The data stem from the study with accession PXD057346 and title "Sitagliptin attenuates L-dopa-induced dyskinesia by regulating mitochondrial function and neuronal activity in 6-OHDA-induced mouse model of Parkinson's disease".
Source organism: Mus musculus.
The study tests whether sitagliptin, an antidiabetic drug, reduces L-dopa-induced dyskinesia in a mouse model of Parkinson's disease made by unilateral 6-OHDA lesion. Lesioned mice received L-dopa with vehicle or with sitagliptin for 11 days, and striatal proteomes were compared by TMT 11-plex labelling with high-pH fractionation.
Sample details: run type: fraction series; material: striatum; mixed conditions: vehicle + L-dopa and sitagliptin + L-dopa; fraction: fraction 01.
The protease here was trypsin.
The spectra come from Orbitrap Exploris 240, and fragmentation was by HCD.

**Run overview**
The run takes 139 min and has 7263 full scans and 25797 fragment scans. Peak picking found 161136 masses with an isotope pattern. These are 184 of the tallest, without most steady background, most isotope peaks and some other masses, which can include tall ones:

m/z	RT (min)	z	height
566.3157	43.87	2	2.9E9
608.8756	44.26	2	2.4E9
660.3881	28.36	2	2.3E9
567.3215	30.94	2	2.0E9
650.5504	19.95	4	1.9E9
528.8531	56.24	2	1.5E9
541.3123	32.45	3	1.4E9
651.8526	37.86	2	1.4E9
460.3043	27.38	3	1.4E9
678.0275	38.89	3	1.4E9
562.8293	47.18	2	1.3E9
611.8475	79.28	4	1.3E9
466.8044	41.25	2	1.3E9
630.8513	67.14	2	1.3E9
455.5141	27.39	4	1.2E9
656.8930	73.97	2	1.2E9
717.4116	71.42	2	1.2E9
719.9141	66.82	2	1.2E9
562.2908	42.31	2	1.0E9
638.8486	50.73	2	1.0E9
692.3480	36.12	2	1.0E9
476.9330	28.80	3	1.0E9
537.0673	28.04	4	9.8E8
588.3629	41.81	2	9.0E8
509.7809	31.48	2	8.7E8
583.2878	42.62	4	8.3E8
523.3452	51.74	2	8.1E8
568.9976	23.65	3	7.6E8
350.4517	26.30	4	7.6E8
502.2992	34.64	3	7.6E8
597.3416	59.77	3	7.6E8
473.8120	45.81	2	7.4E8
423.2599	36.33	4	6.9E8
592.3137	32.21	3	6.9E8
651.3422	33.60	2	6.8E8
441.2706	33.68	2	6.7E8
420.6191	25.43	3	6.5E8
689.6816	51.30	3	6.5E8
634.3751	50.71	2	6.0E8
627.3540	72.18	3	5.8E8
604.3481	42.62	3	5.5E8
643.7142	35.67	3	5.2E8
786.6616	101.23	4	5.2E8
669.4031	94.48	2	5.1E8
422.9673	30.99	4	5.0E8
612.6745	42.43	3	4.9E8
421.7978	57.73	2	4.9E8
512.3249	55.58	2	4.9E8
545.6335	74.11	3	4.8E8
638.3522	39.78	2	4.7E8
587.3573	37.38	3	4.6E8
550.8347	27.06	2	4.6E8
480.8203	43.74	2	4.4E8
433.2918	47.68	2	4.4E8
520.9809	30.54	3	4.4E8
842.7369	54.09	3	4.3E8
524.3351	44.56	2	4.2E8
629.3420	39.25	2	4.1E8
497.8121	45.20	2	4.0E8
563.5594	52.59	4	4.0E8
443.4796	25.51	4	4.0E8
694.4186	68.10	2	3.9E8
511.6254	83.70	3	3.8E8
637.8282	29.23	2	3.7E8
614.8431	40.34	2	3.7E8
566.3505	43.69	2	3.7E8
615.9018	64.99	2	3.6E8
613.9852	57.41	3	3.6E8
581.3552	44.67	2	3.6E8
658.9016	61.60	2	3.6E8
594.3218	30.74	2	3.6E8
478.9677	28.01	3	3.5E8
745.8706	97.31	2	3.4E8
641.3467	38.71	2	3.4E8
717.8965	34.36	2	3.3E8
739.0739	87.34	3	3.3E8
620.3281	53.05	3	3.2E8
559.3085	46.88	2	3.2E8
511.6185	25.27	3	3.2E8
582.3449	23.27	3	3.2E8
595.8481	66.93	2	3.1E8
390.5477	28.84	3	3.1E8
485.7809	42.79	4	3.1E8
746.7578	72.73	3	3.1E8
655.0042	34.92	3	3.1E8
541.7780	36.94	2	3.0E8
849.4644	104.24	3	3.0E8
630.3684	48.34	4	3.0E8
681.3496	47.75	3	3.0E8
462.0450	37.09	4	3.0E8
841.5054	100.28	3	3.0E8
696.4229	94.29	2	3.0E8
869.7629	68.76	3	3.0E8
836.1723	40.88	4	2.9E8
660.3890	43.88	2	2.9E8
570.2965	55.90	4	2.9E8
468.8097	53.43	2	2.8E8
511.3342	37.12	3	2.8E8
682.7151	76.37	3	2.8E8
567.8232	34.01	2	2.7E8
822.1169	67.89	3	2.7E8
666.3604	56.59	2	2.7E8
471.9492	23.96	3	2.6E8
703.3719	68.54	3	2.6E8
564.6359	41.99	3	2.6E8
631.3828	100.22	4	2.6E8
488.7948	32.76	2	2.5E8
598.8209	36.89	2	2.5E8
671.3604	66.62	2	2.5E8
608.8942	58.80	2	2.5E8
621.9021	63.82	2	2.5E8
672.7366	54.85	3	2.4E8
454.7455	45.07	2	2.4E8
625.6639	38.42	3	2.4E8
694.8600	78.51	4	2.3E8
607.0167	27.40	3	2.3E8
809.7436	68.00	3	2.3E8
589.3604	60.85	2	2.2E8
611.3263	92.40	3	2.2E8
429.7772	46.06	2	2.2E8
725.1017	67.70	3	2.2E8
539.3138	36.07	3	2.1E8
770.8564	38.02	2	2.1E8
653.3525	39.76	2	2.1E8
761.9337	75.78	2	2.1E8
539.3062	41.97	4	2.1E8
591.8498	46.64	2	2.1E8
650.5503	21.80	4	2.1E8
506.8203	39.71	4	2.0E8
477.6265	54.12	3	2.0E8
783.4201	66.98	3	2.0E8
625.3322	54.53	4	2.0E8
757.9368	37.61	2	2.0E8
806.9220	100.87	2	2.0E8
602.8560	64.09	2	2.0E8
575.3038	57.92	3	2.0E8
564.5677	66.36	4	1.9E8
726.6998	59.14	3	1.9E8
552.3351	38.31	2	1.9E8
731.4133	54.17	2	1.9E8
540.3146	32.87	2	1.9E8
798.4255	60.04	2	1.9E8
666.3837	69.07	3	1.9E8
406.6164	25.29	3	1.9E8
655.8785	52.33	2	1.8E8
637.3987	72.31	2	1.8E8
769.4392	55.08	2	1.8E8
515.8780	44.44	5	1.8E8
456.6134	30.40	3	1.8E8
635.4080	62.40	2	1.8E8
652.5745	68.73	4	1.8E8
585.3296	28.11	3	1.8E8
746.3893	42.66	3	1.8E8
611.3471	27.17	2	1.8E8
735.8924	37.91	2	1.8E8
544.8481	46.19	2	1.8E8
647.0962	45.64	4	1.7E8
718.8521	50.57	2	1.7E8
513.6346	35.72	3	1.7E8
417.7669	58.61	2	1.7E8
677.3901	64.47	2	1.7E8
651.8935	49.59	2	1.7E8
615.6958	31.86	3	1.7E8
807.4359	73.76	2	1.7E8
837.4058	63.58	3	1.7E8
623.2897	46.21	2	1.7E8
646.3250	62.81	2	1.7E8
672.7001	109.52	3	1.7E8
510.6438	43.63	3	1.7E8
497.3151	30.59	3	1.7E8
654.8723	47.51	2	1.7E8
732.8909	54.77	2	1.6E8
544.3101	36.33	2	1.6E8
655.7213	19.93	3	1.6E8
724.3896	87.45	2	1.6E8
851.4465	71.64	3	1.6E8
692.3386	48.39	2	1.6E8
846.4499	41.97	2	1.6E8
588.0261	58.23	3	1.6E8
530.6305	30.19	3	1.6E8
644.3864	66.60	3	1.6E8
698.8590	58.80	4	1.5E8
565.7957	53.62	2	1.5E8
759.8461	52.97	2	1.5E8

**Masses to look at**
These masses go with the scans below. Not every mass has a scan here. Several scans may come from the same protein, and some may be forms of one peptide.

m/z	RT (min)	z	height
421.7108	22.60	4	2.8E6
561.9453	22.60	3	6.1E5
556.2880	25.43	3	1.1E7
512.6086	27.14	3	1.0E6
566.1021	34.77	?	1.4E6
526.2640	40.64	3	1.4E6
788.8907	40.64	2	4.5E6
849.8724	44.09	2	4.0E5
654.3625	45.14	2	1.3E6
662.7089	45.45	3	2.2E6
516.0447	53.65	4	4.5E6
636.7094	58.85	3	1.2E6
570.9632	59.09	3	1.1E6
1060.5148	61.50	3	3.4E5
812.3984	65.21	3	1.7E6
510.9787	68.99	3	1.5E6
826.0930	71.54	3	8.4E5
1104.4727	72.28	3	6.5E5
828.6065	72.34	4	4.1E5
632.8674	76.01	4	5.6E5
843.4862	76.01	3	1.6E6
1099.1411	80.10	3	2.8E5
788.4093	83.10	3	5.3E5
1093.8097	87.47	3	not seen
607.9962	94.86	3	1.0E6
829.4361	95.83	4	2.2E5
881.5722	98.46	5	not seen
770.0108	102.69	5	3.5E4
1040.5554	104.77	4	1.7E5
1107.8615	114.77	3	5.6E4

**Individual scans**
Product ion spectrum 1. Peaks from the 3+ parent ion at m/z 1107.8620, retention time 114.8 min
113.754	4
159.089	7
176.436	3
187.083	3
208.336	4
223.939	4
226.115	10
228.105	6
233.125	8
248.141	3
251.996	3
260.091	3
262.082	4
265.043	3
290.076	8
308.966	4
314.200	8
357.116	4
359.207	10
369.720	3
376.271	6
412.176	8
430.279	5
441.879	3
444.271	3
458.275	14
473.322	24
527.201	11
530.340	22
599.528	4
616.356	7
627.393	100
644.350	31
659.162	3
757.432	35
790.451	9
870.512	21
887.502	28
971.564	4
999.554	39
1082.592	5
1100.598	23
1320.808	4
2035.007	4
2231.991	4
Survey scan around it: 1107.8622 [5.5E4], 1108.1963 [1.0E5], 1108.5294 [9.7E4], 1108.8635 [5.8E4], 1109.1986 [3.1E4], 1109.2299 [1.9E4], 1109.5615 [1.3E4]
Candidate: (tmt)-EVWLLETPQADDFWC(cam)EGEPYPGPK(tmt) (secure)
From: 2-aminoethanethiol dioxygenase (Ado, Q6PDY2)
Assigned peaks: 159.089 immonium W | 226.115 int. PQ | 262.082 int. C(cam)E-CO | 290.076 int. C(cam)E | 314.200 y4++ | 359.207 b1+ | 376.271 y1+ | 412.176 int. PQAD | 430.279 a2+ | 458.275 b2+ | 473.322 y2+ | 527.201 int. PQADD | 530.340 y3+ | 616.356 a3+ | 627.393 y4+ | 644.350 b3+ | 757.432 b4+ | 790.451 y5+ | 870.512 b5+ | 887.502 y6+ | 971.564 a6+ | 999.554 b6+ | 1082.592 b7-H2O+ | 1100.598 b7+ | 2231.991 b16-NH3+

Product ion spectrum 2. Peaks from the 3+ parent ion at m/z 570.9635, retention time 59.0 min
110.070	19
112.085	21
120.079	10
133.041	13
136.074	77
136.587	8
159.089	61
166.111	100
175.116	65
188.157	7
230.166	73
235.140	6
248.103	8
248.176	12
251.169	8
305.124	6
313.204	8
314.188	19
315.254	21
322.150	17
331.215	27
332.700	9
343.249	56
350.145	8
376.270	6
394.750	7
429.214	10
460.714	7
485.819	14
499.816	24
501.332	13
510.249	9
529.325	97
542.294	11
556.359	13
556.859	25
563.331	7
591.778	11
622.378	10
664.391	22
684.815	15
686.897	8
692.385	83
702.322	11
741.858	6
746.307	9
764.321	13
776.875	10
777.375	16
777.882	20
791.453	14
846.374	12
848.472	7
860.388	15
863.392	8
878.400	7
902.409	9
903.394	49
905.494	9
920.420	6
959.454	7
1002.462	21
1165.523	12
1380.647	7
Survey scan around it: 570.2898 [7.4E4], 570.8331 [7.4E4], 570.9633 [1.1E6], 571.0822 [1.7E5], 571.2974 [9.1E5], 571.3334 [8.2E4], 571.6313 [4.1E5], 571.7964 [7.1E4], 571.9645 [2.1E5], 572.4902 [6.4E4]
Candidate: (tmt)-LWYVGGSC(cam)LDRR (secure)
From: TBC1 domain family member 4 (Tbc1d4, Q8BYJ6)
Assigned peaks: 112.085 immonium R-NH3 | 133.041 immonium C(cam) | 136.074 immonium Y | 159.089 immonium W | 166.111 y2++ | 175.116 y1+ | 230.166 intact tag | 313.204 y2-H2O+ | 314.188 y2-NH3+ | 315.254 a1+ | 322.150 int. WY-CO | 331.215 y2+ | 343.249 b1+ | 350.145 int. WY | 429.214 y3-NH3+ | 460.714 y8++ | 501.332 a2+ | 510.249 y9++ | 529.325 b2+ | 542.294 y4-NH3+ | 591.778 y10++ | 664.391 a3+ | 684.815 y11++ | 692.385 b3+ | 702.322 y5-NH3+ | 791.453 b4+ | 846.374 y7-NH3+ | 848.472 b5+ | 902.409 y8-H2O+ | 903.394 y8-NH3+ | 905.494 b6+ | 920.420 y8+ | 1002.462 y9-NH3+ | 1165.523 y10-NH3+

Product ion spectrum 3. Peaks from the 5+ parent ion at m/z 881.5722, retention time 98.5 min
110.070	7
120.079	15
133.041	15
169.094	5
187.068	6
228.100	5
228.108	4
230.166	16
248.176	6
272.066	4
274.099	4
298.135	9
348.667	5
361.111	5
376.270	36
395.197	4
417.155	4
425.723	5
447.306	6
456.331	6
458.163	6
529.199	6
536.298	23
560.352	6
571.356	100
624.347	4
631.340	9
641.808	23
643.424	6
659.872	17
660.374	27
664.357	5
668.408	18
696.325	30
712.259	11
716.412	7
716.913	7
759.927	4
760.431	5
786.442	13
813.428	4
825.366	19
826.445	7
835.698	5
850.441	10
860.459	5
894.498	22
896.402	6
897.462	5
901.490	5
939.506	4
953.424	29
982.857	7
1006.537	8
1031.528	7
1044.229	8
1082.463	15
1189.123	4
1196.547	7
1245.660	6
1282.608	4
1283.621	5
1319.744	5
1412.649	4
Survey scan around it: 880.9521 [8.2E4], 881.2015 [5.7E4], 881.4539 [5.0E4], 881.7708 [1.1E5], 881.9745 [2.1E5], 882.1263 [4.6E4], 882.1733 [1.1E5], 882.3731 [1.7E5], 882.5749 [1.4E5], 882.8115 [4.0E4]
Candidate: (tmt)-LLDPPEC(cam)GNGFIETGEEC(cam)DC(cam)GTPAEC(cam)ALEGAEC(cam)C(cam)K(tmt) (probable)
From: Disintegrin and metalloproteinase domain-containing protein 22 (Adam22, Q9R1V6)
Assigned peaks: 120.079 immonium F | 133.041 immonium C(cam) | 169.094 int. PA | 187.068 int. GE | 230.166 intact tag | 298.135 int. PAE | 348.667 y3++ | 361.111 int. AEC(cam) | 376.270 y1+ | 417.155 int. ETGE | 456.331 b2+ | 458.163 int. PAEC(cam) | 529.199 int. PAEC(cam)A | 536.298 y2+ | 571.356 b3+ | 668.408 b4+ | 696.325 y3+ | 825.366 y4+ | 894.498 b6+ | 896.402 y5+ | 953.424 y6+ | 1082.463 y7+ | 1282.608 b10+ | 1283.621 b10+ isotope | 1412.649 b11-NH3+

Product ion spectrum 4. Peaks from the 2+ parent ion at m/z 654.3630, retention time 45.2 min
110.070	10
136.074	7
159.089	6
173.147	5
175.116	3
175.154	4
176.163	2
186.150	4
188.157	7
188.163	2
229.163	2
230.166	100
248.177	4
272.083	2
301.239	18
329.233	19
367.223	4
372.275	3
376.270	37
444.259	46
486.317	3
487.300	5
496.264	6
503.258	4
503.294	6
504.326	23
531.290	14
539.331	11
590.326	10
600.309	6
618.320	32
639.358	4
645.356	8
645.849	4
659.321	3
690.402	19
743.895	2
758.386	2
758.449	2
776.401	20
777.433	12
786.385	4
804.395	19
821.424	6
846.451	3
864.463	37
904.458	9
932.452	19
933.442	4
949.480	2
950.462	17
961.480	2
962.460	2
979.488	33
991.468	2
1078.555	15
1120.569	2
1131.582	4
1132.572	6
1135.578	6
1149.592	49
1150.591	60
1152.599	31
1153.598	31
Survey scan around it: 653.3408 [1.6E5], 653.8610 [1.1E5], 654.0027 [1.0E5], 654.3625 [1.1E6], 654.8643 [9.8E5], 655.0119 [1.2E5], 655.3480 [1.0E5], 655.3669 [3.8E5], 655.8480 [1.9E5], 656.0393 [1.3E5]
Candidate: (tmt)-VN(deam)SSWQK(tmt) (secure)
From: Pyridoxal phosphate homeostasis protein (Plpbp, Q9Z2Y8)
Assigned peaks: 159.089 immonium W | 230.166 intact tag | 301.239 a1+ | 329.233 b1+ | 376.270 y1+ | 444.259 b2+ | 486.317 y2-H2O+ | 487.300 y2-NH3+ | 503.294 a3+ | 504.326 y2+ | 531.290 b3+ | 590.326 a4+ | 600.309 b4-H2O+ | 618.320 b4+ | 645.356 precursor-H2O++ | 645.849 precursor-NH3++ | 690.402 y3+ | 776.401 a5+ | 777.433 y4+ | 786.385 b5-H2O+ | 804.395 b5+ | 846.451 y5-H2O+ | 864.463 y5+ | 904.458 a6+ | 932.452 b6+ | 961.480 y6-H2O+ | 962.460 y6-NH3+ | 979.488 y6+

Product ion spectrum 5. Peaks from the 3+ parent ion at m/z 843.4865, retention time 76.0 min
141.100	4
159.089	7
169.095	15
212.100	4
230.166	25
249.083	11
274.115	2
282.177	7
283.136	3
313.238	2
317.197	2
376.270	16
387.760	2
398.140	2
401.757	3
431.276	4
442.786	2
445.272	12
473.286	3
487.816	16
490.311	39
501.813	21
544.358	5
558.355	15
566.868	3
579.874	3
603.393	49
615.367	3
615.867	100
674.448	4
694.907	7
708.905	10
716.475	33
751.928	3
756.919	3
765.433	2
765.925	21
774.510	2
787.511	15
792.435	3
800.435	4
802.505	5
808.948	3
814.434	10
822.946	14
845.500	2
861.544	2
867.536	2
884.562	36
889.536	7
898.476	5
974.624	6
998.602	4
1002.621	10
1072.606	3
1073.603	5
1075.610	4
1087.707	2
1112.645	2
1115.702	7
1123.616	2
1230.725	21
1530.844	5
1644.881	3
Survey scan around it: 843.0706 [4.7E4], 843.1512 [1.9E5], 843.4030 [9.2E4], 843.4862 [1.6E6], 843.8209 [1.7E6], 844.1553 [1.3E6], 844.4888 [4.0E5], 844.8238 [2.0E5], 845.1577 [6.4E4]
Candidate: (tmt)-SK(tmt)QSLIDWNNPAIINK(tmt) (secure)
From: Proteasome adapter and scaffold protein ECM29 (Ecpas, Q6PDI5)
Assigned peaks: 141.100 int. PA-CO | 159.089 immonium W | 169.095 int. PA | 212.100 int. NP | 230.166 intact tag | 282.177 int. PAI | 283.136 int. NPA | 317.197 b1+ | 376.270 y1+ | 401.757 b3++ | 442.786 y6++ | 445.272 b4++ | 473.286 y2-NH3+ | 490.311 y2+ | 501.813 b5++ | 558.355 b6++ | 603.393 y3+ | 615.867 b7++ | 674.448 b2+ | 708.905 b8++ | 716.475 y4+ | 756.919 b9-H2O++ | 765.925 b9++ | 774.510 a3+ | 787.511 y5+ | 802.505 b3+ | 814.434 b10-NH3++ | 822.946 b10++ | 861.544 a4+ | 867.536 y6-NH3+ | 884.562 y6+ | 889.536 b4+ | 898.476 b12-NH3++ | 974.624 a5+ | 998.602 y7+ | 1002.621 b5+ | 1087.707 a6+ | 1112.645 y8+ | 1115.702 b6+ | 1230.725 b7+ | 1530.844 b9+ | 1644.881 b10+

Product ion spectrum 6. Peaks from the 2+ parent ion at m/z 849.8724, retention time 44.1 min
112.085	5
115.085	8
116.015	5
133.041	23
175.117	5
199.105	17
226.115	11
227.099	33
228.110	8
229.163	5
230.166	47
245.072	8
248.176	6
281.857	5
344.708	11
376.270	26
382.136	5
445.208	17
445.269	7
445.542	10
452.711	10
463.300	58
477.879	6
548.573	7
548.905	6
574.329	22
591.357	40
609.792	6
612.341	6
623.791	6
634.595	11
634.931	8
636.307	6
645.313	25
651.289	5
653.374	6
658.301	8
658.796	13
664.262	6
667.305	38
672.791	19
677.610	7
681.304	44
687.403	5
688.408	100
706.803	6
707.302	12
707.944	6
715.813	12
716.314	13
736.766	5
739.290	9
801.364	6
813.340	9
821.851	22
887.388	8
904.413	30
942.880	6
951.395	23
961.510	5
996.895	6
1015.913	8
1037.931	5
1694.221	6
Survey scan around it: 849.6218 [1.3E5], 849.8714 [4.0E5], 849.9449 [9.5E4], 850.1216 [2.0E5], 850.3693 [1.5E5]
Candidate: unknown

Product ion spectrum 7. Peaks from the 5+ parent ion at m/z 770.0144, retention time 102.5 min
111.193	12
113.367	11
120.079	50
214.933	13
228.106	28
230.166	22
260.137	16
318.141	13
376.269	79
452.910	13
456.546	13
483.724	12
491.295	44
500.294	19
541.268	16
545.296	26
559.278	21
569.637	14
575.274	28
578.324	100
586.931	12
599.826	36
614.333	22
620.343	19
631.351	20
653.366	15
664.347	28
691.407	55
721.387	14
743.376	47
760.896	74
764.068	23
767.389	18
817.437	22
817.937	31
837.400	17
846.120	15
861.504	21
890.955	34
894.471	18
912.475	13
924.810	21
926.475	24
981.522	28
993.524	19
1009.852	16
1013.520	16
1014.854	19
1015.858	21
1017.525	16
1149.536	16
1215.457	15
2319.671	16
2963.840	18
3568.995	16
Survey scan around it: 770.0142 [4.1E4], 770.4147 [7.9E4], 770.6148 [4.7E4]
Candidate: (tmt)-GGGVNEFGK(tmt)TDLM(ox)AVTLAQSLAHNVGIISDK(tmt) (probable)
From: Disintegrin and metalloproteinase domain-containing protein 22 (Adam22, Q9R1V6)
Assigned peaks: 120.079 immonium F | 230.166 intact tag | 318.141 int. M(ox)AV | 376.269 y1+ | 491.295 y2+ | 500.294 b4+ | 578.324 y3+ | 614.333 b5+ | 631.351 int. GK(tmt)TD | 691.407 y4+ | 743.376 b6+ | 760.896 b11++ | 817.437 b12++ | 817.937 b12++ isotope | 861.504 y6+ | 890.955 b13++ | 924.810 b23+++ | 926.475 b14++ | 1014.854 b26+++ | 1017.525 b16-H2O++

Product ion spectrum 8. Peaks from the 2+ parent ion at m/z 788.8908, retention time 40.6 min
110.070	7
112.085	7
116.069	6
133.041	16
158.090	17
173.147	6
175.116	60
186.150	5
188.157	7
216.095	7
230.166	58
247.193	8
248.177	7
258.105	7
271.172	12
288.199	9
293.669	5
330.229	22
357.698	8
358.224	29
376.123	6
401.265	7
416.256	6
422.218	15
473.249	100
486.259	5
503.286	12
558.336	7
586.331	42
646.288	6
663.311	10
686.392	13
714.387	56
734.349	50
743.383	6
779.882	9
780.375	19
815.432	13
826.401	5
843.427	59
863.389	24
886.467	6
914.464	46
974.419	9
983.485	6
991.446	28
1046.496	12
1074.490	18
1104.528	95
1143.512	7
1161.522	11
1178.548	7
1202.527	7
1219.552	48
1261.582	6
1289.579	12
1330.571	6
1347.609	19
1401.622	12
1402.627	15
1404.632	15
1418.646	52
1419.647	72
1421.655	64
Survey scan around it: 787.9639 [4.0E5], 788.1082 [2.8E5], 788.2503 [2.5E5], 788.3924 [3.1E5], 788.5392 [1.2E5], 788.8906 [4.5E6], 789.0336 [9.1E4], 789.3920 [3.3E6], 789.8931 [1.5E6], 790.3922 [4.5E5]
Candidate: (tmt)-QDLQEAC(cam)SQLR (secure)
From: Membrane associated guanylate kinase-like protein (Mpp3, Q6XE40)
Assigned peaks: 112.085 immonium R-NH3 | 133.041 immonium C(cam) | 158.090 y1-NH3+ | 175.116 y1+ | 216.095 int. SQ | 230.166 intact tag | 258.105 int. QE | 271.172 y2-NH3+ | 288.199 y2+ | 330.229 a1+ | 358.224 b1+ | 376.123 int. C(cam)SQ | 416.256 y3+ | 473.249 b2+ | 486.259 y4-NH3+ | 503.286 y4+ | 558.336 a3+ | 586.331 b3+ | 646.288 y5-NH3+ | 663.311 y5+ | 686.392 a4+ | 714.387 b4+ | 734.349 y6+ | 779.882 precursor-H2O++ | 780.375 precursor-NH3++ | 815.432 a5+ | 826.401 b5-NH3+ | 843.427 b5+ | 863.389 y7+ | 886.467 a6+ | 914.464 b6+ | 974.419 y8-NH3+ | 991.446 y8+ | 1046.496 a7+ | 1074.490 b7+ | 1104.528 y9+ | 1143.512 b8-H2O+ | 1161.522 b8+ | 1202.527 y10-NH3+ | 1219.552 y10+ | 1261.582 a9+ | 1289.579 b9+

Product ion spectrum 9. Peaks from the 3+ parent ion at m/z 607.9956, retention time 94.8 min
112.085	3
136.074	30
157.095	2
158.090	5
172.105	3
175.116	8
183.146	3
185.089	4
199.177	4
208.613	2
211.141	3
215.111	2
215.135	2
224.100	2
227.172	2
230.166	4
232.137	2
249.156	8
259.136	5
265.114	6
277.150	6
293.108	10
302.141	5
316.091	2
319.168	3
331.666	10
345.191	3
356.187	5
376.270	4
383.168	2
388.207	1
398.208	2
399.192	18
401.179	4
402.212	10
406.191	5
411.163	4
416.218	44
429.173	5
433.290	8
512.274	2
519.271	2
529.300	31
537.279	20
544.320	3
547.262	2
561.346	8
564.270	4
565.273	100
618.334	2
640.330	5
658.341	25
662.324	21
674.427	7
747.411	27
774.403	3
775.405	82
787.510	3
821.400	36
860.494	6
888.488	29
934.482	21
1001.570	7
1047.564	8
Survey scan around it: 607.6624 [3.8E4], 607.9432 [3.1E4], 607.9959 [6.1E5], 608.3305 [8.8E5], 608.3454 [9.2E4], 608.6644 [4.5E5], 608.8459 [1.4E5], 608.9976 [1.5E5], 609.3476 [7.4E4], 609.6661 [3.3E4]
Candidate: (tmt)-DGYPIILYEIPSGR (secure)
From: Jouberin (Ahi1, Q8K3E5)
Assigned peaks: 112.085 immonium R-NH3 | 136.074 immonium Y | 157.095 int. PS-CO | 158.090 y1-NH3+ | 175.116 y1+ | 183.146 int. PI-CO | 185.089 int. PS | 199.177 int. II-CO | 208.613 y4++ | 211.141 int. PI | 215.111 y2-NH3+ | 227.172 int. II | 230.166 intact tag | 232.137 y2+ | 249.156 int. LY-CO | 265.114 int. YE-CO | 277.150 int. LY | 293.108 int. YE | 302.141 y3-NH3+ | 319.168 y3+ | 345.191 b1+ | 398.208 y4-H2O+ | 399.192 y4-NH3+ | 402.212 b2+ | 406.191 int. LYE | 416.218 y4+ | 512.274 y5-NH3+ | 519.271 int. ILYE | 529.300 y5+ | 537.279 a3+ | 547.262 b3-H2O+ | 565.273 b3+ | 640.330 y6-H2O+ | 658.341 y6+ | 662.324 b4+ | 747.411 a5+ | 775.405 b5+ | 821.400 y7+ | 860.494 a6+ | 888.488 b6+ | 934.482 y8+ | 1001.570 b7+ | 1047.564 y9+

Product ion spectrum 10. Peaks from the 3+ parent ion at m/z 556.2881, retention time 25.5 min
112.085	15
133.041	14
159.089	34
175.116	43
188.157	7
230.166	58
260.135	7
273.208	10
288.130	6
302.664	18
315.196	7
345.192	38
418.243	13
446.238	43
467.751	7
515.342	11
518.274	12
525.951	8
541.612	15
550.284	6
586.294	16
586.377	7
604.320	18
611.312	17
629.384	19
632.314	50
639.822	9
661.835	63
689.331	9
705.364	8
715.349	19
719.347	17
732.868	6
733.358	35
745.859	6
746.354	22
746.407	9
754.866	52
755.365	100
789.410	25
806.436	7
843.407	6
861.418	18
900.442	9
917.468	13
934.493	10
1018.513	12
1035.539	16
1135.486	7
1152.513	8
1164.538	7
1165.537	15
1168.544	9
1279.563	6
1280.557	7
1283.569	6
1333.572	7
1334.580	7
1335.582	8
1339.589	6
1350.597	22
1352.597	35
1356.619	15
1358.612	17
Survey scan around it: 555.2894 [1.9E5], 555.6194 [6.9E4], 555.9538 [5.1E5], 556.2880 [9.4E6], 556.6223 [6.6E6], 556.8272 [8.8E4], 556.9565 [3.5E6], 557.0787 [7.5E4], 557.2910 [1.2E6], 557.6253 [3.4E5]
Candidate: (tmt)-DTWTQC(cam)NK(tmt)R (secure)
From: Disintegrin and metalloproteinase domain-containing protein 22 (Adam22, Q9R1V6)
Assigned peaks: 112.085 immonium R-NH3 | 133.041 immonium C(cam) | 159.089 immonium W | 175.116 y1+ | 230.166 intact tag | 260.135 int. TW-CO | 288.130 int. TW | 315.196 y3-NH3++ | 345.192 b1+ | 418.243 a2+ | 446.238 b2+ | 467.751 y5++ | 515.342 y2-NH3+ | 518.274 y6++ | 550.284 precursor-H2O+++ | 604.320 a3+ | 611.312 y7++ | 629.384 y3-NH3+ | 632.314 b3+ | 661.835 y8++ | 705.364 a4+ | 715.349 b4-H2O+ | 733.358 b4+ | 789.410 y4-NH3+ | 806.436 y4+ | 843.407 b5-H2O+ | 861.418 b5+ | 917.468 y5-NH3+ | 934.493 y5+ | 1018.513 y6-NH3+ | 1035.539 y6+ | 1135.486 b7+

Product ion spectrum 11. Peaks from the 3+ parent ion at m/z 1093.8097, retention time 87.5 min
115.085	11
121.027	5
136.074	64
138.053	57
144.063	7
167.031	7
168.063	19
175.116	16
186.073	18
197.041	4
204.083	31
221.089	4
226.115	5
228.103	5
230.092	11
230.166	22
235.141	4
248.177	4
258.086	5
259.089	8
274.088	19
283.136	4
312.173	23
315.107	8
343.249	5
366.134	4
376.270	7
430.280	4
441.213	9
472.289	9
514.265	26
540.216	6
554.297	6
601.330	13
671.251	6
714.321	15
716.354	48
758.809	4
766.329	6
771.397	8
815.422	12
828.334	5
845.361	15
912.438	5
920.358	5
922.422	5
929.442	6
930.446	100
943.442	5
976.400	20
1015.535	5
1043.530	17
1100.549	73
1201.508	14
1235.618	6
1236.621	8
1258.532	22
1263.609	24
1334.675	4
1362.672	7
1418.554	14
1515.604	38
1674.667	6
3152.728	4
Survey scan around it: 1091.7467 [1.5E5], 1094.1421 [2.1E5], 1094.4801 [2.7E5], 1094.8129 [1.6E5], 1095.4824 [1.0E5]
Candidate: (tmt)-LEEDVDLGYVEDGTPC(cam)GPQMMC(cam)LEHR (secure)
From: Disintegrin and metalloproteinase domain-containing protein 22 (Adam22, Q9R1V6)
Assigned peaks: 136.074 immonium Y | 175.116 y1+ | 221.089 int. GY | 226.115 int. PQ | 230.092 int. PC(cam)-CO | 230.166 intact tag | 258.086 int. PC(cam) | 259.089 int. EE | 283.136 int. GPQ | 312.173 y2+ | 315.107 int. PC(cam)G | 343.249 b1+ | 441.213 y3+ | 472.289 b2+ | 540.216 int. C(cam)LEH | 554.297 y4+ | 601.330 b3+ | 671.251 int. PC(cam)GPQM | 714.321 y5+ | 716.354 b4+ | 815.422 b5+ | 828.334 y6-NH3+ | 845.361 y6+ | 912.438 b6-H2O+ | 930.446 b6+ | 976.400 y7+ | 1015.535 a7+ | 1043.530 b7+ | 1100.549 b8+ | 1201.508 y9+ | 1235.618 a9+ | 1236.621 a9+ isotope | 1258.532 y10+ | 1263.609 b9+ | 1334.675 a10+ | 1362.672 b10+ | 1418.554 y11+ | 1515.604 y12+

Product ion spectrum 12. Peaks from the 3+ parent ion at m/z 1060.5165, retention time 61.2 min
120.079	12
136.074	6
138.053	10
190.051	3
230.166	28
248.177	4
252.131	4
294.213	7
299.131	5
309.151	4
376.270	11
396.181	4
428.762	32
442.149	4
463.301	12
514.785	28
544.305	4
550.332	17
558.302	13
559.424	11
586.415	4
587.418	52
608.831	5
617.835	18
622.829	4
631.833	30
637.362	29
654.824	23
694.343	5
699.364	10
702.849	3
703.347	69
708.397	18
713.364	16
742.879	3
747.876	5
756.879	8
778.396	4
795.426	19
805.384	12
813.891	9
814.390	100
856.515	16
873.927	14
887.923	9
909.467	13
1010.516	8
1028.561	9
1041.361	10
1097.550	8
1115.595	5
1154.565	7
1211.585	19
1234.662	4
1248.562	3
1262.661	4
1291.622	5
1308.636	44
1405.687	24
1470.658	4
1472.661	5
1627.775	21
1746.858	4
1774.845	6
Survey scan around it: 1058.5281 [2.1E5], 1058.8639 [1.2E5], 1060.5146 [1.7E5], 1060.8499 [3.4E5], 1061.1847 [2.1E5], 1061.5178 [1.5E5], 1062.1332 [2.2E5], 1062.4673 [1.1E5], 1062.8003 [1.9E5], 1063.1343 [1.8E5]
Candidate: (tmt)-K(tmt)PGDGDSFYSDFPPGGSTNSASSSK(tmt) (secure)
From: Disintegrin and metalloproteinase domain-containing protein 22 (Adam22, Q9R1V6)
Assigned peaks: 120.079 immonium F | 136.074 immonium Y | 230.166 intact tag | 252.131 int. PPG | 294.213 b1++ | 299.131 int. PGGS | 309.151 int. PPGG | 376.270 y1+ | 396.181 int. PPGGS | 428.762 b4++ | 442.149 int. PGDGD | 463.301 y2+ | 514.785 b6++ | 550.332 y3+ | 558.302 b7++ | 559.424 a1+ | 587.418 b1+ | 622.829 b8-H2O++ | 631.833 b8++ | 637.362 y4+ | 654.824 y12++ | 694.343 y13-H2O++ | 703.347 y13++ | 708.397 y5+ | 713.364 b9++ | 747.876 b10-H2O++ | 756.879 b10++ | 778.396 y6-NH3+ | 795.426 y6+ | 805.384 b11-H2O++ | 814.390 b11++ | 856.515 b4+ | 887.923 b12++ | 909.467 y7+ | 1010.516 y8+ | 1028.561 b6+ | 1097.550 y9+ | 1115.595 b7+ | 1154.565 y10+ | 1211.585 y11+ | 1234.662 a8+ | 1262.661 b8+ | 1291.622 y12-NH3+ | 1308.636 y12+ | 1405.687 y13+ | 1627.775 b11+ | 1746.858 a12+ | 1774.845 b12+

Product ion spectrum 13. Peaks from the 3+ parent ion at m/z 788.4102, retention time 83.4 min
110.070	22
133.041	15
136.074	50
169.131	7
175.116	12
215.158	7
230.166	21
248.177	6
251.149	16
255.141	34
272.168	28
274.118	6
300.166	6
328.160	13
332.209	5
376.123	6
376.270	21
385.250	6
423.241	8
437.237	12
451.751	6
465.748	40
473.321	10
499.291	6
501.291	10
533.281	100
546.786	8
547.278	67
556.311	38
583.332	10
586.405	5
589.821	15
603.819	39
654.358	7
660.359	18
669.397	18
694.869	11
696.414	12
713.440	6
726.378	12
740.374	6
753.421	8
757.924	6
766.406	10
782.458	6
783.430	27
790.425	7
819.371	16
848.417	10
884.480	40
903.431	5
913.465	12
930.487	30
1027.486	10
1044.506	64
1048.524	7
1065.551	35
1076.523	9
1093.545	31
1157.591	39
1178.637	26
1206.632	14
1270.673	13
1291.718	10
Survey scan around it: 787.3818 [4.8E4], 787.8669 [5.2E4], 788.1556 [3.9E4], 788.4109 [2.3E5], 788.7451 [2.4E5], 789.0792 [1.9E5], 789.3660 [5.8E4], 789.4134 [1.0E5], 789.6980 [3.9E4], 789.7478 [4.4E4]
Candidate: (tmt)-RDVLC(cam)GYLLC(cam)TNIGNIPR (secure)
From: Disintegrin and metalloproteinase domain-containing protein 22 (Adam22, Q9R1V6)
Assigned peaks: 133.041 immonium C(cam) | 136.074 immonium Y | 175.116 y1+ | 230.166 intact tag | 251.149 b2++ | 255.141 y2-NH3+ | 272.168 y2+ | 274.118 int. LC(cam) | 376.123 int. C(cam)TN | 385.250 y3+ | 437.237 b5++ | 465.748 b6++ | 499.291 y4+ | 501.291 b2+ | 547.278 b7++ | 556.311 y5+ | 583.332 b3-NH3+ | 603.819 b8++ | 660.359 b9++ | 669.397 y6+ | 696.414 b4-NH3+ | 713.440 b4+ | 740.374 b10++ | 766.406 y7-NH3+ | 783.430 y7+ | 884.480 y8+ | 913.465 b6-NH3+ | 930.487 b6+ | 1027.486 y9-NH3+ | 1044.506 y9+ | 1065.551 a7+ | 1076.523 b7-NH3+ | 1093.545 b7+ | 1157.591 y10+ | 1178.637 a8+ | 1206.632 b8+ | 1270.673 y11+

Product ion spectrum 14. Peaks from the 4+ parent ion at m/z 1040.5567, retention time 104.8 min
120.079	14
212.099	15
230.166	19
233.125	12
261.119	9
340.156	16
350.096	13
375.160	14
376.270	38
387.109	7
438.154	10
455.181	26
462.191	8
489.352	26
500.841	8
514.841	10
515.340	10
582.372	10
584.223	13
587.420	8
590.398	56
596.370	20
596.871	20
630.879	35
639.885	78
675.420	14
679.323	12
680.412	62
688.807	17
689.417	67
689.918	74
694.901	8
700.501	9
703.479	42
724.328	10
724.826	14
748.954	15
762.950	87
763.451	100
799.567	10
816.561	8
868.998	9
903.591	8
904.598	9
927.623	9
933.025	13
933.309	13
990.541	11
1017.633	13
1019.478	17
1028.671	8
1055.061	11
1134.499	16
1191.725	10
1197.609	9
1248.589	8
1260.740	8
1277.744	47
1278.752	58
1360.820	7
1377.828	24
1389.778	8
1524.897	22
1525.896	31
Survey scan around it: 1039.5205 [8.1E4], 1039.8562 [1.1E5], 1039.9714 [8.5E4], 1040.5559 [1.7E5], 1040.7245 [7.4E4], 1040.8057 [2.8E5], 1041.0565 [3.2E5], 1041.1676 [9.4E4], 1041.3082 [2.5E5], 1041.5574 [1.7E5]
Candidate: (tmt)-K(tmt)LVQTYSVFPNQDEM(ox)SDVVVQPYNSLLTLK(tmt) (secure)
From: Tubulin gamma-1 chain (Tubg1, P83887) (or a close relative)
Assigned peaks: 120.079 immonium F | 212.099 int. PN | 230.166 intact tag | 233.125 int. PY-CO | 261.119 int. PY | 340.156 int. PNQ | 350.096 int. M(ox)SD | 375.160 int. PYN | 376.270 y1+ | 455.181 int. PNQD | 462.191 int. PYNS | 489.352 y2+ | 514.841 b5++ | 515.340 b5++ isotope | 584.223 int. PNQDE | 587.420 b1+ | 590.398 y3+ | 596.370 b6++ | 596.871 b6++ isotope | 630.879 b7-H2O++ | 639.885 b7++ | 680.412 b8-H2O++ | 689.417 b8++ | 689.918 b8++ isotope | 700.501 b2+ | 703.479 y4+ | 762.950 b9++ | 763.451 b9++ isotope | 799.567 b3+ | 816.561 y5+ | 903.591 y6+ | 904.598 y6+ isotope | 927.623 b4+ | 1017.633 y7+ | 1028.671 b5+ | 1191.725 b6+ | 1260.740 b7-H2O+ | 1277.744 y9+ | 1278.752 b7+ | 1377.828 b8+ | 1524.897 b9+ | 1525.896 b9+ isotope

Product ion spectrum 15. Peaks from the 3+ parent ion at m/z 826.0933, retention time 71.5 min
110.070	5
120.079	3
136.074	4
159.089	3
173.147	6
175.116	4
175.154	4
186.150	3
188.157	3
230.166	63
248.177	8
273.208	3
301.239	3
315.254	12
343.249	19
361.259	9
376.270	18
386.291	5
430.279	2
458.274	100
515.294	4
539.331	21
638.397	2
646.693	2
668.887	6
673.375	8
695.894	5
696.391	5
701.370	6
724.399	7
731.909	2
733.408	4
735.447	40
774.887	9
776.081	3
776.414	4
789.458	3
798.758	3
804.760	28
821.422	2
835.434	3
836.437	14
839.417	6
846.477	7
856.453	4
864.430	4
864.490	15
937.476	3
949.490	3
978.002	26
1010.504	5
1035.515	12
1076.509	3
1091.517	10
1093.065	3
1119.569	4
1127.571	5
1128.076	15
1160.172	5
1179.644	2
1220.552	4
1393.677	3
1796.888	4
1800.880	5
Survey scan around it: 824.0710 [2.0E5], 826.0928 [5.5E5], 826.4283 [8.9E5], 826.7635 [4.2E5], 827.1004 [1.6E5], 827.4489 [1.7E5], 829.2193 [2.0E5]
Candidate: (tmt)-LN(deam)GWYM(ox)EK(tmt)DEPVYK(tmt) (secure)
From: Proteasome adapter and scaffold protein ECM29 (Ecpas, Q6PDI5)
Assigned peaks: 136.074 immonium Y | 159.089 immonium W | 230.166 intact tag | 315.254 a1+ | 343.249 b1+ | 376.270 y1+ | 430.279 a2+ | 458.274 b2+ | 515.294 b3+ | 539.331 y2+ | 638.397 y3+ | 668.887 y7++ | 673.375 a4+ | 701.370 b4+ | 724.399 y8-H2O++ | 733.408 y8++ | 735.447 y4+ | 804.760 precursor-CH4SO+++ | 836.437 a5+ | 846.477 y5-H2O+ | 864.430 b5+ | 864.490 y5+ | 1076.509 b7-CH4SO+

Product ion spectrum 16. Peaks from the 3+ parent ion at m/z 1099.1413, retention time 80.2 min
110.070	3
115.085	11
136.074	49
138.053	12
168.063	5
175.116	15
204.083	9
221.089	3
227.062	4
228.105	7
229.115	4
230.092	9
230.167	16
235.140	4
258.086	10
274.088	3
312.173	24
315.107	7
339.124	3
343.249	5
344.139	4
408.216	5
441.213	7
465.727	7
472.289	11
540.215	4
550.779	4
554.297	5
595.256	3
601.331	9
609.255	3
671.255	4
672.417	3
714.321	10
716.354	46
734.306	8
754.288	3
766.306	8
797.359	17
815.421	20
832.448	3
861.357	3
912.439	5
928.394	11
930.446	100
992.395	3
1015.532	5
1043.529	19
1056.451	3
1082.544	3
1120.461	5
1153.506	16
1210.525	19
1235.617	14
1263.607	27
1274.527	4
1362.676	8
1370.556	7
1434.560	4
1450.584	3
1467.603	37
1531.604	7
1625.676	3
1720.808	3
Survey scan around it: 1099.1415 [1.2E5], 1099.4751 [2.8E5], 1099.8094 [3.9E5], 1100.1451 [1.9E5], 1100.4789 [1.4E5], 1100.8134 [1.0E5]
Compared with scan 11, the neutral mass is about 15.99 Da heavier. Shared peaks include scan 11's b7+, b9+, b10+, y1+, y2+, y3+, y4+ and y5+. Shifted by that mass: that scan's y6+ to 861.357, y7+ to 992.395, y10+ to 1274.527, y11+ to 1434.560, y12+ to 1531.604.
Candidate: (tmt)-LEEDVDLGYVEDGTPC(cam)GPQMM(ox)C(cam)LEHR (probable)
From: Disintegrin and metalloproteinase domain-containing protein 22 (Adam22, Q9R1V6)
Assigned peaks: 110.070 immonium H | 136.074 immonium Y | 175.116 y1+ | 221.089 int. GY | 229.115 int. DL | 230.092 int. PC(cam)-CO | 230.167 intact tag | 258.086 int. PC(cam) | 312.173 y2+ | 315.107 int. PC(cam)G | 343.249 b1+ | 344.139 int. EDV | 441.213 y3+ | 472.289 b2+ | 540.215 int. C(cam)LEH | 554.297 y4+ | 601.331 b3+ | 609.255 y9++ | 671.255 int. PC(cam)GPQM | 714.321 y5+ | 716.354 b4+ | 734.306 y12-CH4SO++ | 766.306 y12++ | 797.359 y6-CH4SO+ | 815.421 b5+ | 861.357 y6+ | 912.439 b6-H2O+ | 928.394 y7-CH4SO+ | 930.446 b6+ | 992.395 y7+ | 1015.532 a7+ | 1043.529 b7+ | 1056.451 y8-CH4SO+ | 1082.544 b8-H2O+ | 1120.461 y8+ | 1153.506 y9-CH4SO+ | 1210.525 y10-CH4SO+ | 1235.617 a9+ | 1263.607 b9+ | 1274.527 y10+ | 1362.676 b10+ | 1370.556 y11-CH4SO+ | 1434.560 y11+ | 1467.603 y12-CH4SO+ | 1531.604 y12+ | 1625.676 y14-CH4SO+

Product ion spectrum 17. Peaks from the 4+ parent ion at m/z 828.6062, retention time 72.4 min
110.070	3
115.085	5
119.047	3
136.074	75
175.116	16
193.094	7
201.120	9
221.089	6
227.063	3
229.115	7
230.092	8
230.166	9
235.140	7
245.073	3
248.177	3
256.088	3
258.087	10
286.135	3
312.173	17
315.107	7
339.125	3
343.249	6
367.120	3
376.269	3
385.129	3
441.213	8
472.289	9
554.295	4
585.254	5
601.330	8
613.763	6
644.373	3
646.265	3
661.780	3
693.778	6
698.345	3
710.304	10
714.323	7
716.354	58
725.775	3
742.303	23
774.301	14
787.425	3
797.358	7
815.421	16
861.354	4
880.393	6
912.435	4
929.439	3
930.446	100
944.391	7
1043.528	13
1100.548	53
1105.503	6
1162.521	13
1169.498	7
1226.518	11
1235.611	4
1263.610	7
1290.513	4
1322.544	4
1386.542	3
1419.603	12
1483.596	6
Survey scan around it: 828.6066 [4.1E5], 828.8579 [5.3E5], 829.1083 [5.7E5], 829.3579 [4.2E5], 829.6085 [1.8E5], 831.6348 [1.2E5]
Compared with scan 16, the neutral mass is about 15.99 Da heavier. Shared peaks include scan 16's b7+, b9+, y1+, y2+, y3+, y4+, y5+ and y6+. Shifted by that mass, divided by the ion's charge: that scan's y10+ to 1290.513, y12++ to 774.301.
Candidate: (tmt)-LEEDVDLGYVEDGTPC(cam)GPQM(ox)M(ox)C(cam)LEHR (secure)
From: Disintegrin and metalloproteinase domain-containing protein 22 (Adam22, Q9R1V6)
Assigned peaks: 110.070 immonium H | 136.074 immonium Y | 175.116 y1+ | 193.094 int. GY-CO | 201.120 int. DL-CO | 221.089 int. GY | 227.063 int. ED-H2O | 229.115 int. DL | 230.092 int. PC(cam)-CO | 230.166 intact tag | 245.073 int. ED | 258.087 int. PC(cam) | 286.135 int. DLG | 312.173 y2+ | 315.107 int. PC(cam)G | 343.249 b1+ | 441.213 y3+ | 472.289 b2+ | 554.295 y4+ | 601.330 b3+ | 693.778 y11-CH4SO++ | 698.345 b4-H2O+ | 714.323 y5+ | 716.354 b4+ | 725.775 y11++ | 742.303 y12-CH4SO++ | 774.301 y12++ | 787.425 a5+ | 797.358 y6-CH4SO+ | 815.421 b5+ | 861.354 y6+ | 912.435 b6-H2O+ | 930.446 b6+ | 944.391 y7-CH4SO+ | 1043.528 b7+ | 1100.548 b8+ | 1169.498 y9-CH4SO+ | 1226.518 y10-CH4SO+ | 1235.611 a9+ | 1263.610 b9+ | 1290.513 y10+ | 1386.542 y11-CH4SO+ | 1483.596 y12-CH4SO+

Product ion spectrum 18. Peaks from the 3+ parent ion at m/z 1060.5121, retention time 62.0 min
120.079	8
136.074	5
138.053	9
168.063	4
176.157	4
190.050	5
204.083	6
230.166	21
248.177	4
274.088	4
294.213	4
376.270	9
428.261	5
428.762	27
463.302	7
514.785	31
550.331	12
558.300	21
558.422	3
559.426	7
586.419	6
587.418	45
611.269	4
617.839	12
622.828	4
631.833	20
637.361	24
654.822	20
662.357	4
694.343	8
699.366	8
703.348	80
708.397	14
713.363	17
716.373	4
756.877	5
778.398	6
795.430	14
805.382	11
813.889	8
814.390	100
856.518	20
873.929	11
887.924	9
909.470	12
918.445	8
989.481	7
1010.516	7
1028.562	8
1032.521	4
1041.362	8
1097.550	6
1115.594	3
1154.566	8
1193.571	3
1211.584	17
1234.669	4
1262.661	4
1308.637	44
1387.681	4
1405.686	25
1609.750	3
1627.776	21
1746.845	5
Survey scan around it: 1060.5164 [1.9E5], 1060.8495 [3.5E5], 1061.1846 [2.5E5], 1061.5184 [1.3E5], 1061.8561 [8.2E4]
The same precursor as scan 12. Recurring here: that scan's y8+, y9+, y10+, y11+, y12+, y12++, y13+ and y13++.
Candidate: (tmt)-K(tmt)PGDGDSFYSDFPPGGSTNSASSSK(tmt) (secure)
From: Disintegrin and metalloproteinase domain-containing protein 22 (Adam22, Q9R1V6)
Assigned peaks: 120.079 immonium F | 136.074 immonium Y | 230.166 intact tag | 294.213 b1++ | 376.270 y1+ | 428.762 b4++ | 463.302 y2+ | 514.785 b6++ | 550.331 y3+ | 558.300 b7++ | 559.426 a1+ | 587.418 b1+ | 622.828 b8-H2O++ | 631.833 b8++ | 637.361 y4+ | 654.822 y12++ | 694.343 y13-H2O++ | 703.348 y13++ | 708.397 y5+ | 713.363 b9++ | 756.877 b10++ | 778.398 y6-NH3+ | 795.430 y6+ | 805.382 b11-H2O++ | 814.390 b11++ | 856.518 b4+ | 887.924 b12++ | 909.470 y7+ | 1010.516 y8+ | 1028.562 b6+ | 1097.550 y9+ | 1115.594 b7+ | 1154.566 y10+ | 1193.571 y11-H2O+ | 1211.584 y11+ | 1234.669 a8+ | 1262.661 b8+ | 1308.637 y12+ | 1387.681 y13-H2O+ | 1405.686 y13+ | 1627.776 b11+

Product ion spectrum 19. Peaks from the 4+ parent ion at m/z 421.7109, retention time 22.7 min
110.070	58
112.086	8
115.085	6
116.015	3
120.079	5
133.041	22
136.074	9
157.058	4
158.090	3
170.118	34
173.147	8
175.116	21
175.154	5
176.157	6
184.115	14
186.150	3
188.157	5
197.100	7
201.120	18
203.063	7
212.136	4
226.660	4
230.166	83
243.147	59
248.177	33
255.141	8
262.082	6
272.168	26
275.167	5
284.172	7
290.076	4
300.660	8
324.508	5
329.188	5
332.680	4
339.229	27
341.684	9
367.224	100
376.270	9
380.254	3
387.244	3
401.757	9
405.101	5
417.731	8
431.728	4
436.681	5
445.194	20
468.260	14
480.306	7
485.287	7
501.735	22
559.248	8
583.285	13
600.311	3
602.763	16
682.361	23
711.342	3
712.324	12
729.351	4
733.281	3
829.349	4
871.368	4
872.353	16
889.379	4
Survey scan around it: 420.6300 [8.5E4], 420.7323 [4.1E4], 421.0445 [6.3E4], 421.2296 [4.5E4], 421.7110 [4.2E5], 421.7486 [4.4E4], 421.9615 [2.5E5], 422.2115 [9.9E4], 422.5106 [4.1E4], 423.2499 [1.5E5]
Candidate: (tmt)-HISDIC(cam)EN(deam)GRPR (secure)
From: Disintegrin and metalloproteinase domain-containing protein 22 (Adam22, Q9R1V6)
Assigned peaks: 110.070 immonium H | 112.086 immonium R-NH3 | 133.041 immonium C(cam) | 158.090 y1-NH3+ | 175.116 y1+ | 184.115 b1++ | 201.120 int. IS | 203.063 int. SD | 230.166 intact tag | 243.147 y4++ | 255.141 y2-NH3+ | 262.082 int. C(cam)E-CO | 272.168 y2+ | 275.167 b3-H2O++ | 284.172 b3++ | 290.076 int. C(cam)E | 300.660 y5++ | 332.680 b4-H2O++ | 339.229 a1+ | 341.684 b4++ | 367.224 b1+ | 405.101 int. C(cam)EN(deam) | 436.681 y7-NH3++ | 445.194 y7++ | 468.260 y4-NH3+ | 480.306 b2+ | 485.287 y4+ | 501.735 y8++ | 559.248 y9++ | 583.285 y5-NH3+ | 600.311 y5+ | 602.763 y10++ | 682.361 b4+ | 711.342 y6-H2O+ | 712.324 y6-NH3+ | 729.351 y6+ | 871.368 y7-H2O+ | 872.353 y7-NH3+ | 889.379 y7+

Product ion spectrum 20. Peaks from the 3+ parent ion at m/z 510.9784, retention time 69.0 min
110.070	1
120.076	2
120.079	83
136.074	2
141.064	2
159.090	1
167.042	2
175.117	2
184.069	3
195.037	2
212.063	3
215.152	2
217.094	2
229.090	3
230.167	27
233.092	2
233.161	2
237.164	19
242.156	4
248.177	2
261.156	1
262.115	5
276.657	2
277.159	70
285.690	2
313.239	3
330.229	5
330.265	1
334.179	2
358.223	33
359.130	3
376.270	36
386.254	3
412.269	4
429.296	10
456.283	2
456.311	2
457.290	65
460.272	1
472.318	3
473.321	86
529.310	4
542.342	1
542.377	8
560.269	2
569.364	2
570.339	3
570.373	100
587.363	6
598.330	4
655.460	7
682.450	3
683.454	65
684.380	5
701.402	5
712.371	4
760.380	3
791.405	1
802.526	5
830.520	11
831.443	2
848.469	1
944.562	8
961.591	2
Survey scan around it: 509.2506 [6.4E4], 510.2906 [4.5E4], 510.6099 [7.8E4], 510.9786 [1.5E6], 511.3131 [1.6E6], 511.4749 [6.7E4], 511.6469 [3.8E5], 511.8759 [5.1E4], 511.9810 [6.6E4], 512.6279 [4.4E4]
Candidate: (tmt)-QVLLFNNPK(tmt) (secure)
From: Phosphatidylinositide phosphatase SAC2 (Inpp5f, Q8CDA1)
Assigned peaks: 120.079 immonium F | 229.090 int. NN | 230.167 intact tag | 233.161 int. LF-CO | 237.164 y2++ | 261.156 int. LF | 262.115 int. FN | 330.229 a1+ | 358.223 b1+ | 376.270 y1+ | 429.296 a2+ | 457.290 b2+ | 473.321 y2+ | 529.310 y7-NH3++ | 542.377 a3+ | 570.339 y3-NH3+ | 570.373 b3+ | 587.363 y3+ | 655.460 a4+ | 683.454 b4+ | 684.380 y4-NH3+ | 701.402 y4+ | 802.526 a5+ | 830.520 b5+ | 831.443 y5-NH3+ | 848.469 y5+ | 944.562 b6+

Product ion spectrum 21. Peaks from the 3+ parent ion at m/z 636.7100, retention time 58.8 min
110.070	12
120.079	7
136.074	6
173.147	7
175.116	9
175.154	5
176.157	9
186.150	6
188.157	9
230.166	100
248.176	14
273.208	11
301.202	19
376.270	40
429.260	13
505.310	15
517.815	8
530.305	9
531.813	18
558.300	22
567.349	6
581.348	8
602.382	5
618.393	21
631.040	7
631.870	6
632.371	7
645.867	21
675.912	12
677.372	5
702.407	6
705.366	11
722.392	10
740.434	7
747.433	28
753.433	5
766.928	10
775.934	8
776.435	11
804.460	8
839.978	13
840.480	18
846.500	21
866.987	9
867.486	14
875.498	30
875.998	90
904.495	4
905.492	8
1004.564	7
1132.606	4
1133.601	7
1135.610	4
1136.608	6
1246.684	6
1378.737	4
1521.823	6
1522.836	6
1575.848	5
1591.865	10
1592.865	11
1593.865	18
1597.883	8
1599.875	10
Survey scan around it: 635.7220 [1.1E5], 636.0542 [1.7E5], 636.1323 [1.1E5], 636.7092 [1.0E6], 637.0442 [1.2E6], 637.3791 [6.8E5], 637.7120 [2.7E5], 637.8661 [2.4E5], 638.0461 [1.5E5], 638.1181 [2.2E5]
Candidate: (tmt)-AQEFK(tmt)VELEK(tmt) (secure)
From: Proline-rich protein 12 (Prr12, E9PYL2)
Assigned peaks: 120.079 immonium F | 230.166 intact tag | 273.208 a1+ | 301.202 b1+ | 376.270 y1+ | 429.260 b2+ | 505.310 y2+ | 530.305 a3+ | 531.813 b5++ | 558.300 b3+ | 581.348 b6++ | 602.382 y6++ | 618.393 y3+ | 631.040 precursor-NH3+++ | 645.867 b7++ | 675.912 y7++ | 677.372 a4+ | 702.407 b8++ | 705.366 b4+ | 740.434 y8++ | 747.433 y4+ | 766.928 b9++ | 804.460 y9++ | 846.500 y5+

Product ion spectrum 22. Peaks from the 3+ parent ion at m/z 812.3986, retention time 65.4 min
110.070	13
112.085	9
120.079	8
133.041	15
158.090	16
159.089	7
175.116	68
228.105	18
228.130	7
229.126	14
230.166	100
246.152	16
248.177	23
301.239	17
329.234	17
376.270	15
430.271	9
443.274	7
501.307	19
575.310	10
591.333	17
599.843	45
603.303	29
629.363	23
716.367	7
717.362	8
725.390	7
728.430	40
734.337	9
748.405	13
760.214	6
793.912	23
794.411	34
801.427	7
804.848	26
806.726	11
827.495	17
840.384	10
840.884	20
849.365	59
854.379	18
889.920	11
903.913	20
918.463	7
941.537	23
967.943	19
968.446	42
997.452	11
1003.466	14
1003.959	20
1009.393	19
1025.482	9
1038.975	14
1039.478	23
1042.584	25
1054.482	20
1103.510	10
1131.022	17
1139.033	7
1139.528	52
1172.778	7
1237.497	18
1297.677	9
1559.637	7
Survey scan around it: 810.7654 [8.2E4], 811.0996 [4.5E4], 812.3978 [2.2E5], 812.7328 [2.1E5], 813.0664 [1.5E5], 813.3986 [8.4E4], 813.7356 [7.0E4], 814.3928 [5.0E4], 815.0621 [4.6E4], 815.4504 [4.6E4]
Candidate: (tmt)-VNC(cam)MDC(cam)LDRTNVVQAAIAR (secure)
From: Phosphatidylinositide phosphatase SAC2 (Inpp5f, Q8CDA1)
Assigned peaks: 112.085 immonium R-NH3 | 133.041 immonium C(cam) | 158.090 y1-NH3+ | 175.116 y1+ | 228.130 int. VQ | 229.126 y2-NH3+ | 230.166 intact tag | 246.152 y2+ | 301.239 a1+ | 329.234 b1+ | 430.271 y4+ | 443.274 b2+ | 501.307 y5+ | 575.310 a3+ | 591.333 y11-NH3++ | 599.843 y11++ | 603.303 b3+ | 629.363 y6+ | 728.430 y7+ | 734.337 b4+ | 793.912 y14++ | 794.411 y14++ isotope | 804.848 b11++ | 806.726 precursor-NH3+++ | 827.495 y8+ | 849.365 b5+ | 854.379 b12++ | 903.913 b13++ | 941.537 y9+ | 967.943 b14++ | 968.446 b14++ isotope | 1003.466 b15++ | 1003.959 b15++ isotope | 1009.393 b6+ | 1038.975 b16++ | 1039.478 b16++ isotope | 1042.584 y10+ | 1237.497 b8+

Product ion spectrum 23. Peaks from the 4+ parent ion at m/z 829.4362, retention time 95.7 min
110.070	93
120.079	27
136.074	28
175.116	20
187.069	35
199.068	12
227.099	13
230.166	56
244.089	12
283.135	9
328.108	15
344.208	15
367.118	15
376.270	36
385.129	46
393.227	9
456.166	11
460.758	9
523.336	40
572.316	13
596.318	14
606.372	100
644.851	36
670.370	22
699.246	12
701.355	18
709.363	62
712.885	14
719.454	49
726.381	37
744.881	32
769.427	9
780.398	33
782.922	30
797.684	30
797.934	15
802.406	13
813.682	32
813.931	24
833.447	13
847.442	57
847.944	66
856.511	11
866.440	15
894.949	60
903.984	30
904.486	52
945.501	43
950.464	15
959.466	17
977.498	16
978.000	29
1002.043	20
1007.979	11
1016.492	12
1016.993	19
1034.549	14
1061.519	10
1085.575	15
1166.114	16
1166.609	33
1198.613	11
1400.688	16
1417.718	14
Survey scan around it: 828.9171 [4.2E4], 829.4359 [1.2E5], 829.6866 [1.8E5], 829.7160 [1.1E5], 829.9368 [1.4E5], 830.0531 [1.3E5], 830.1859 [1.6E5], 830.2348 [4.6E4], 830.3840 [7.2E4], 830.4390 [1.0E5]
Candidate: (tmt)-NVEEETK(tmt)YIELM(ox)IVNDHLM(ox)FK(tmt) (secure)
From: Disintegrin and metalloproteinase domain-containing protein 22 (Adam22, Q9R1V6)
Assigned peaks: 110.070 immonium H | 120.079 immonium F | 136.074 immonium Y | 230.166 intact tag | 344.208 b1+ | 376.270 y1+ | 460.758 y5++ | 523.336 y2+ | 572.316 b3+ | 606.372 y3-CH4SO+ | 644.851 b7++ | 670.370 y3+ | 701.355 b4+ | 719.454 y4-CH4SO+ | 726.381 b8++ | 782.922 b9++ | 847.442 b10++ | 847.944 b10++ isotope | 856.511 y5-CH4SO+ | 903.984 b11++ | 904.486 b11++ isotope | 977.498 b12++ | 978.000 b12++ isotope | 1085.575 y7-CH4SO+

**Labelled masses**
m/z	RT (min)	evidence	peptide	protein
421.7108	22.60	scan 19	(tmt)-HISDIC(cam)EN(deam)GRPR	Adam22
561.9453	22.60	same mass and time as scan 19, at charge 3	(tmt)-HISDIC(cam)EN(deam)GRPR	Adam22
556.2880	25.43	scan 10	(tmt)-DTWTQC(cam)NK(tmt)R	Adam22
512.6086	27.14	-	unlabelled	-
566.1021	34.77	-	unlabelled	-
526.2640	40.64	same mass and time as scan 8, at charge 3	(tmt)-QDLQEAC(cam)SQLR	Mpp3
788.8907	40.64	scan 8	(tmt)-QDLQEAC(cam)SQLR	Mpp3
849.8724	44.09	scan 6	unlabelled	-
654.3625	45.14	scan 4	(tmt)-VN(deam)SSWQK(tmt)	Plpbp
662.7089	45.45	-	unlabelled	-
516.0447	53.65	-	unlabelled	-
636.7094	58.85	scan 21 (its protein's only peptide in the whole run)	(tmt)-AQEFK(tmt)VELEK(tmt)	Prr12 (rests on one peptide)
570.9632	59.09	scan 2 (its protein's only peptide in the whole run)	(tmt)-LWYVGGSC(cam)LDRR	Tbc1d4 (rests on one peptide)
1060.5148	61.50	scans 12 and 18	(tmt)-K(tmt)PGDGDSFYSDFPPGGSTNSASSSK(tmt)	Adam22
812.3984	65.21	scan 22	(tmt)-VNC(cam)MDC(cam)LDRTNVVQAAIAR	Inpp5f
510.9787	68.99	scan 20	(tmt)-QVLLFNNPK(tmt)	Inpp5f
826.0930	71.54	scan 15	(tmt)-LN(deam)GWYM(ox)EK(tmt)DEPVYK(tmt)	Ecpas
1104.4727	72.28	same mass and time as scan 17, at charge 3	(tmt)-LEEDVDLGYVEDGTPC(cam)GPQM(ox)M(ox)C(cam)LEHR	Adam22
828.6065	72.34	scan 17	(tmt)-LEEDVDLGYVEDGTPC(cam)GPQM(ox)M(ox)C(cam)LEHR	Adam22
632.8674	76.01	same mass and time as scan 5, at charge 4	(tmt)-SK(tmt)QSLIDWNNPAIINK(tmt)	Ecpas
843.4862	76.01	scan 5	(tmt)-SK(tmt)QSLIDWNNPAIINK(tmt)	Ecpas
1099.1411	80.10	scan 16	(tmt)-LEEDVDLGYVEDGTPC(cam)GPQMM(ox)C(cam)LEHR	Adam22
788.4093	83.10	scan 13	(tmt)-RDVLC(cam)GYLLC(cam)TNIGNIPR	Adam22
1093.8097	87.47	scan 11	(tmt)-LEEDVDLGYVEDGTPC(cam)GPQMMC(cam)LEHR	Adam22
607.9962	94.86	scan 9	(tmt)-DGYPIILYEIPSGR	Ahi1
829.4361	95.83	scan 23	(tmt)-NVEEETK(tmt)YIELM(ox)IVNDHLM(ox)FK(tmt)	Adam22
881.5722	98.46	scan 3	(tmt)-LLDPPEC(cam)GNGFIETGEEC(cam)DC(cam)GTPAEC(cam)ALEGAEC(cam)C(cam)K(tmt)	Adam22
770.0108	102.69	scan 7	(tmt)-GGGVNEFGK(tmt)TDLM(ox)AVTLAQSLAHNVGIISDK(tmt)	Adam22
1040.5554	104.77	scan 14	(tmt)-K(tmt)LVQTYSVFPNQDEM(ox)SDVVVQPYNSLLTLK(tmt)	Tubg1 (or a close relative)
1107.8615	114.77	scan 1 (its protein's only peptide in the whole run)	(tmt)-EVWLLETPQADDFWC(cam)EGEPYPGPK(tmt)	Ado (rests on one peptide)

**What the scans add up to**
- Scans 3, 7, 10, 11, 12, 13, 16, 17, 18, 19 and 23: 8 peptides of Disintegrin and metalloproteinase domain-containing protein 22 (Adam22, Q9R1V6). These scans cover residues 231-251, 352-382, 439-473, 586-611, 640-665, 775-799 and 818-829 of its 904 residues.
- Scans 5 and 15: 2 peptides of Proteasome adapter and scaffold protein ECM29 (Ecpas, Q6PDI5). These scans cover residues 281-296 and 1438-1451 of its 1840 residues.
- Scans 20 and 22: 2 peptides of Phosphatidylinositide phosphatase SAC2 (Inpp5f, Q8CDA1). These scans cover residues 394-402 and 456-474 of its 1132 residues.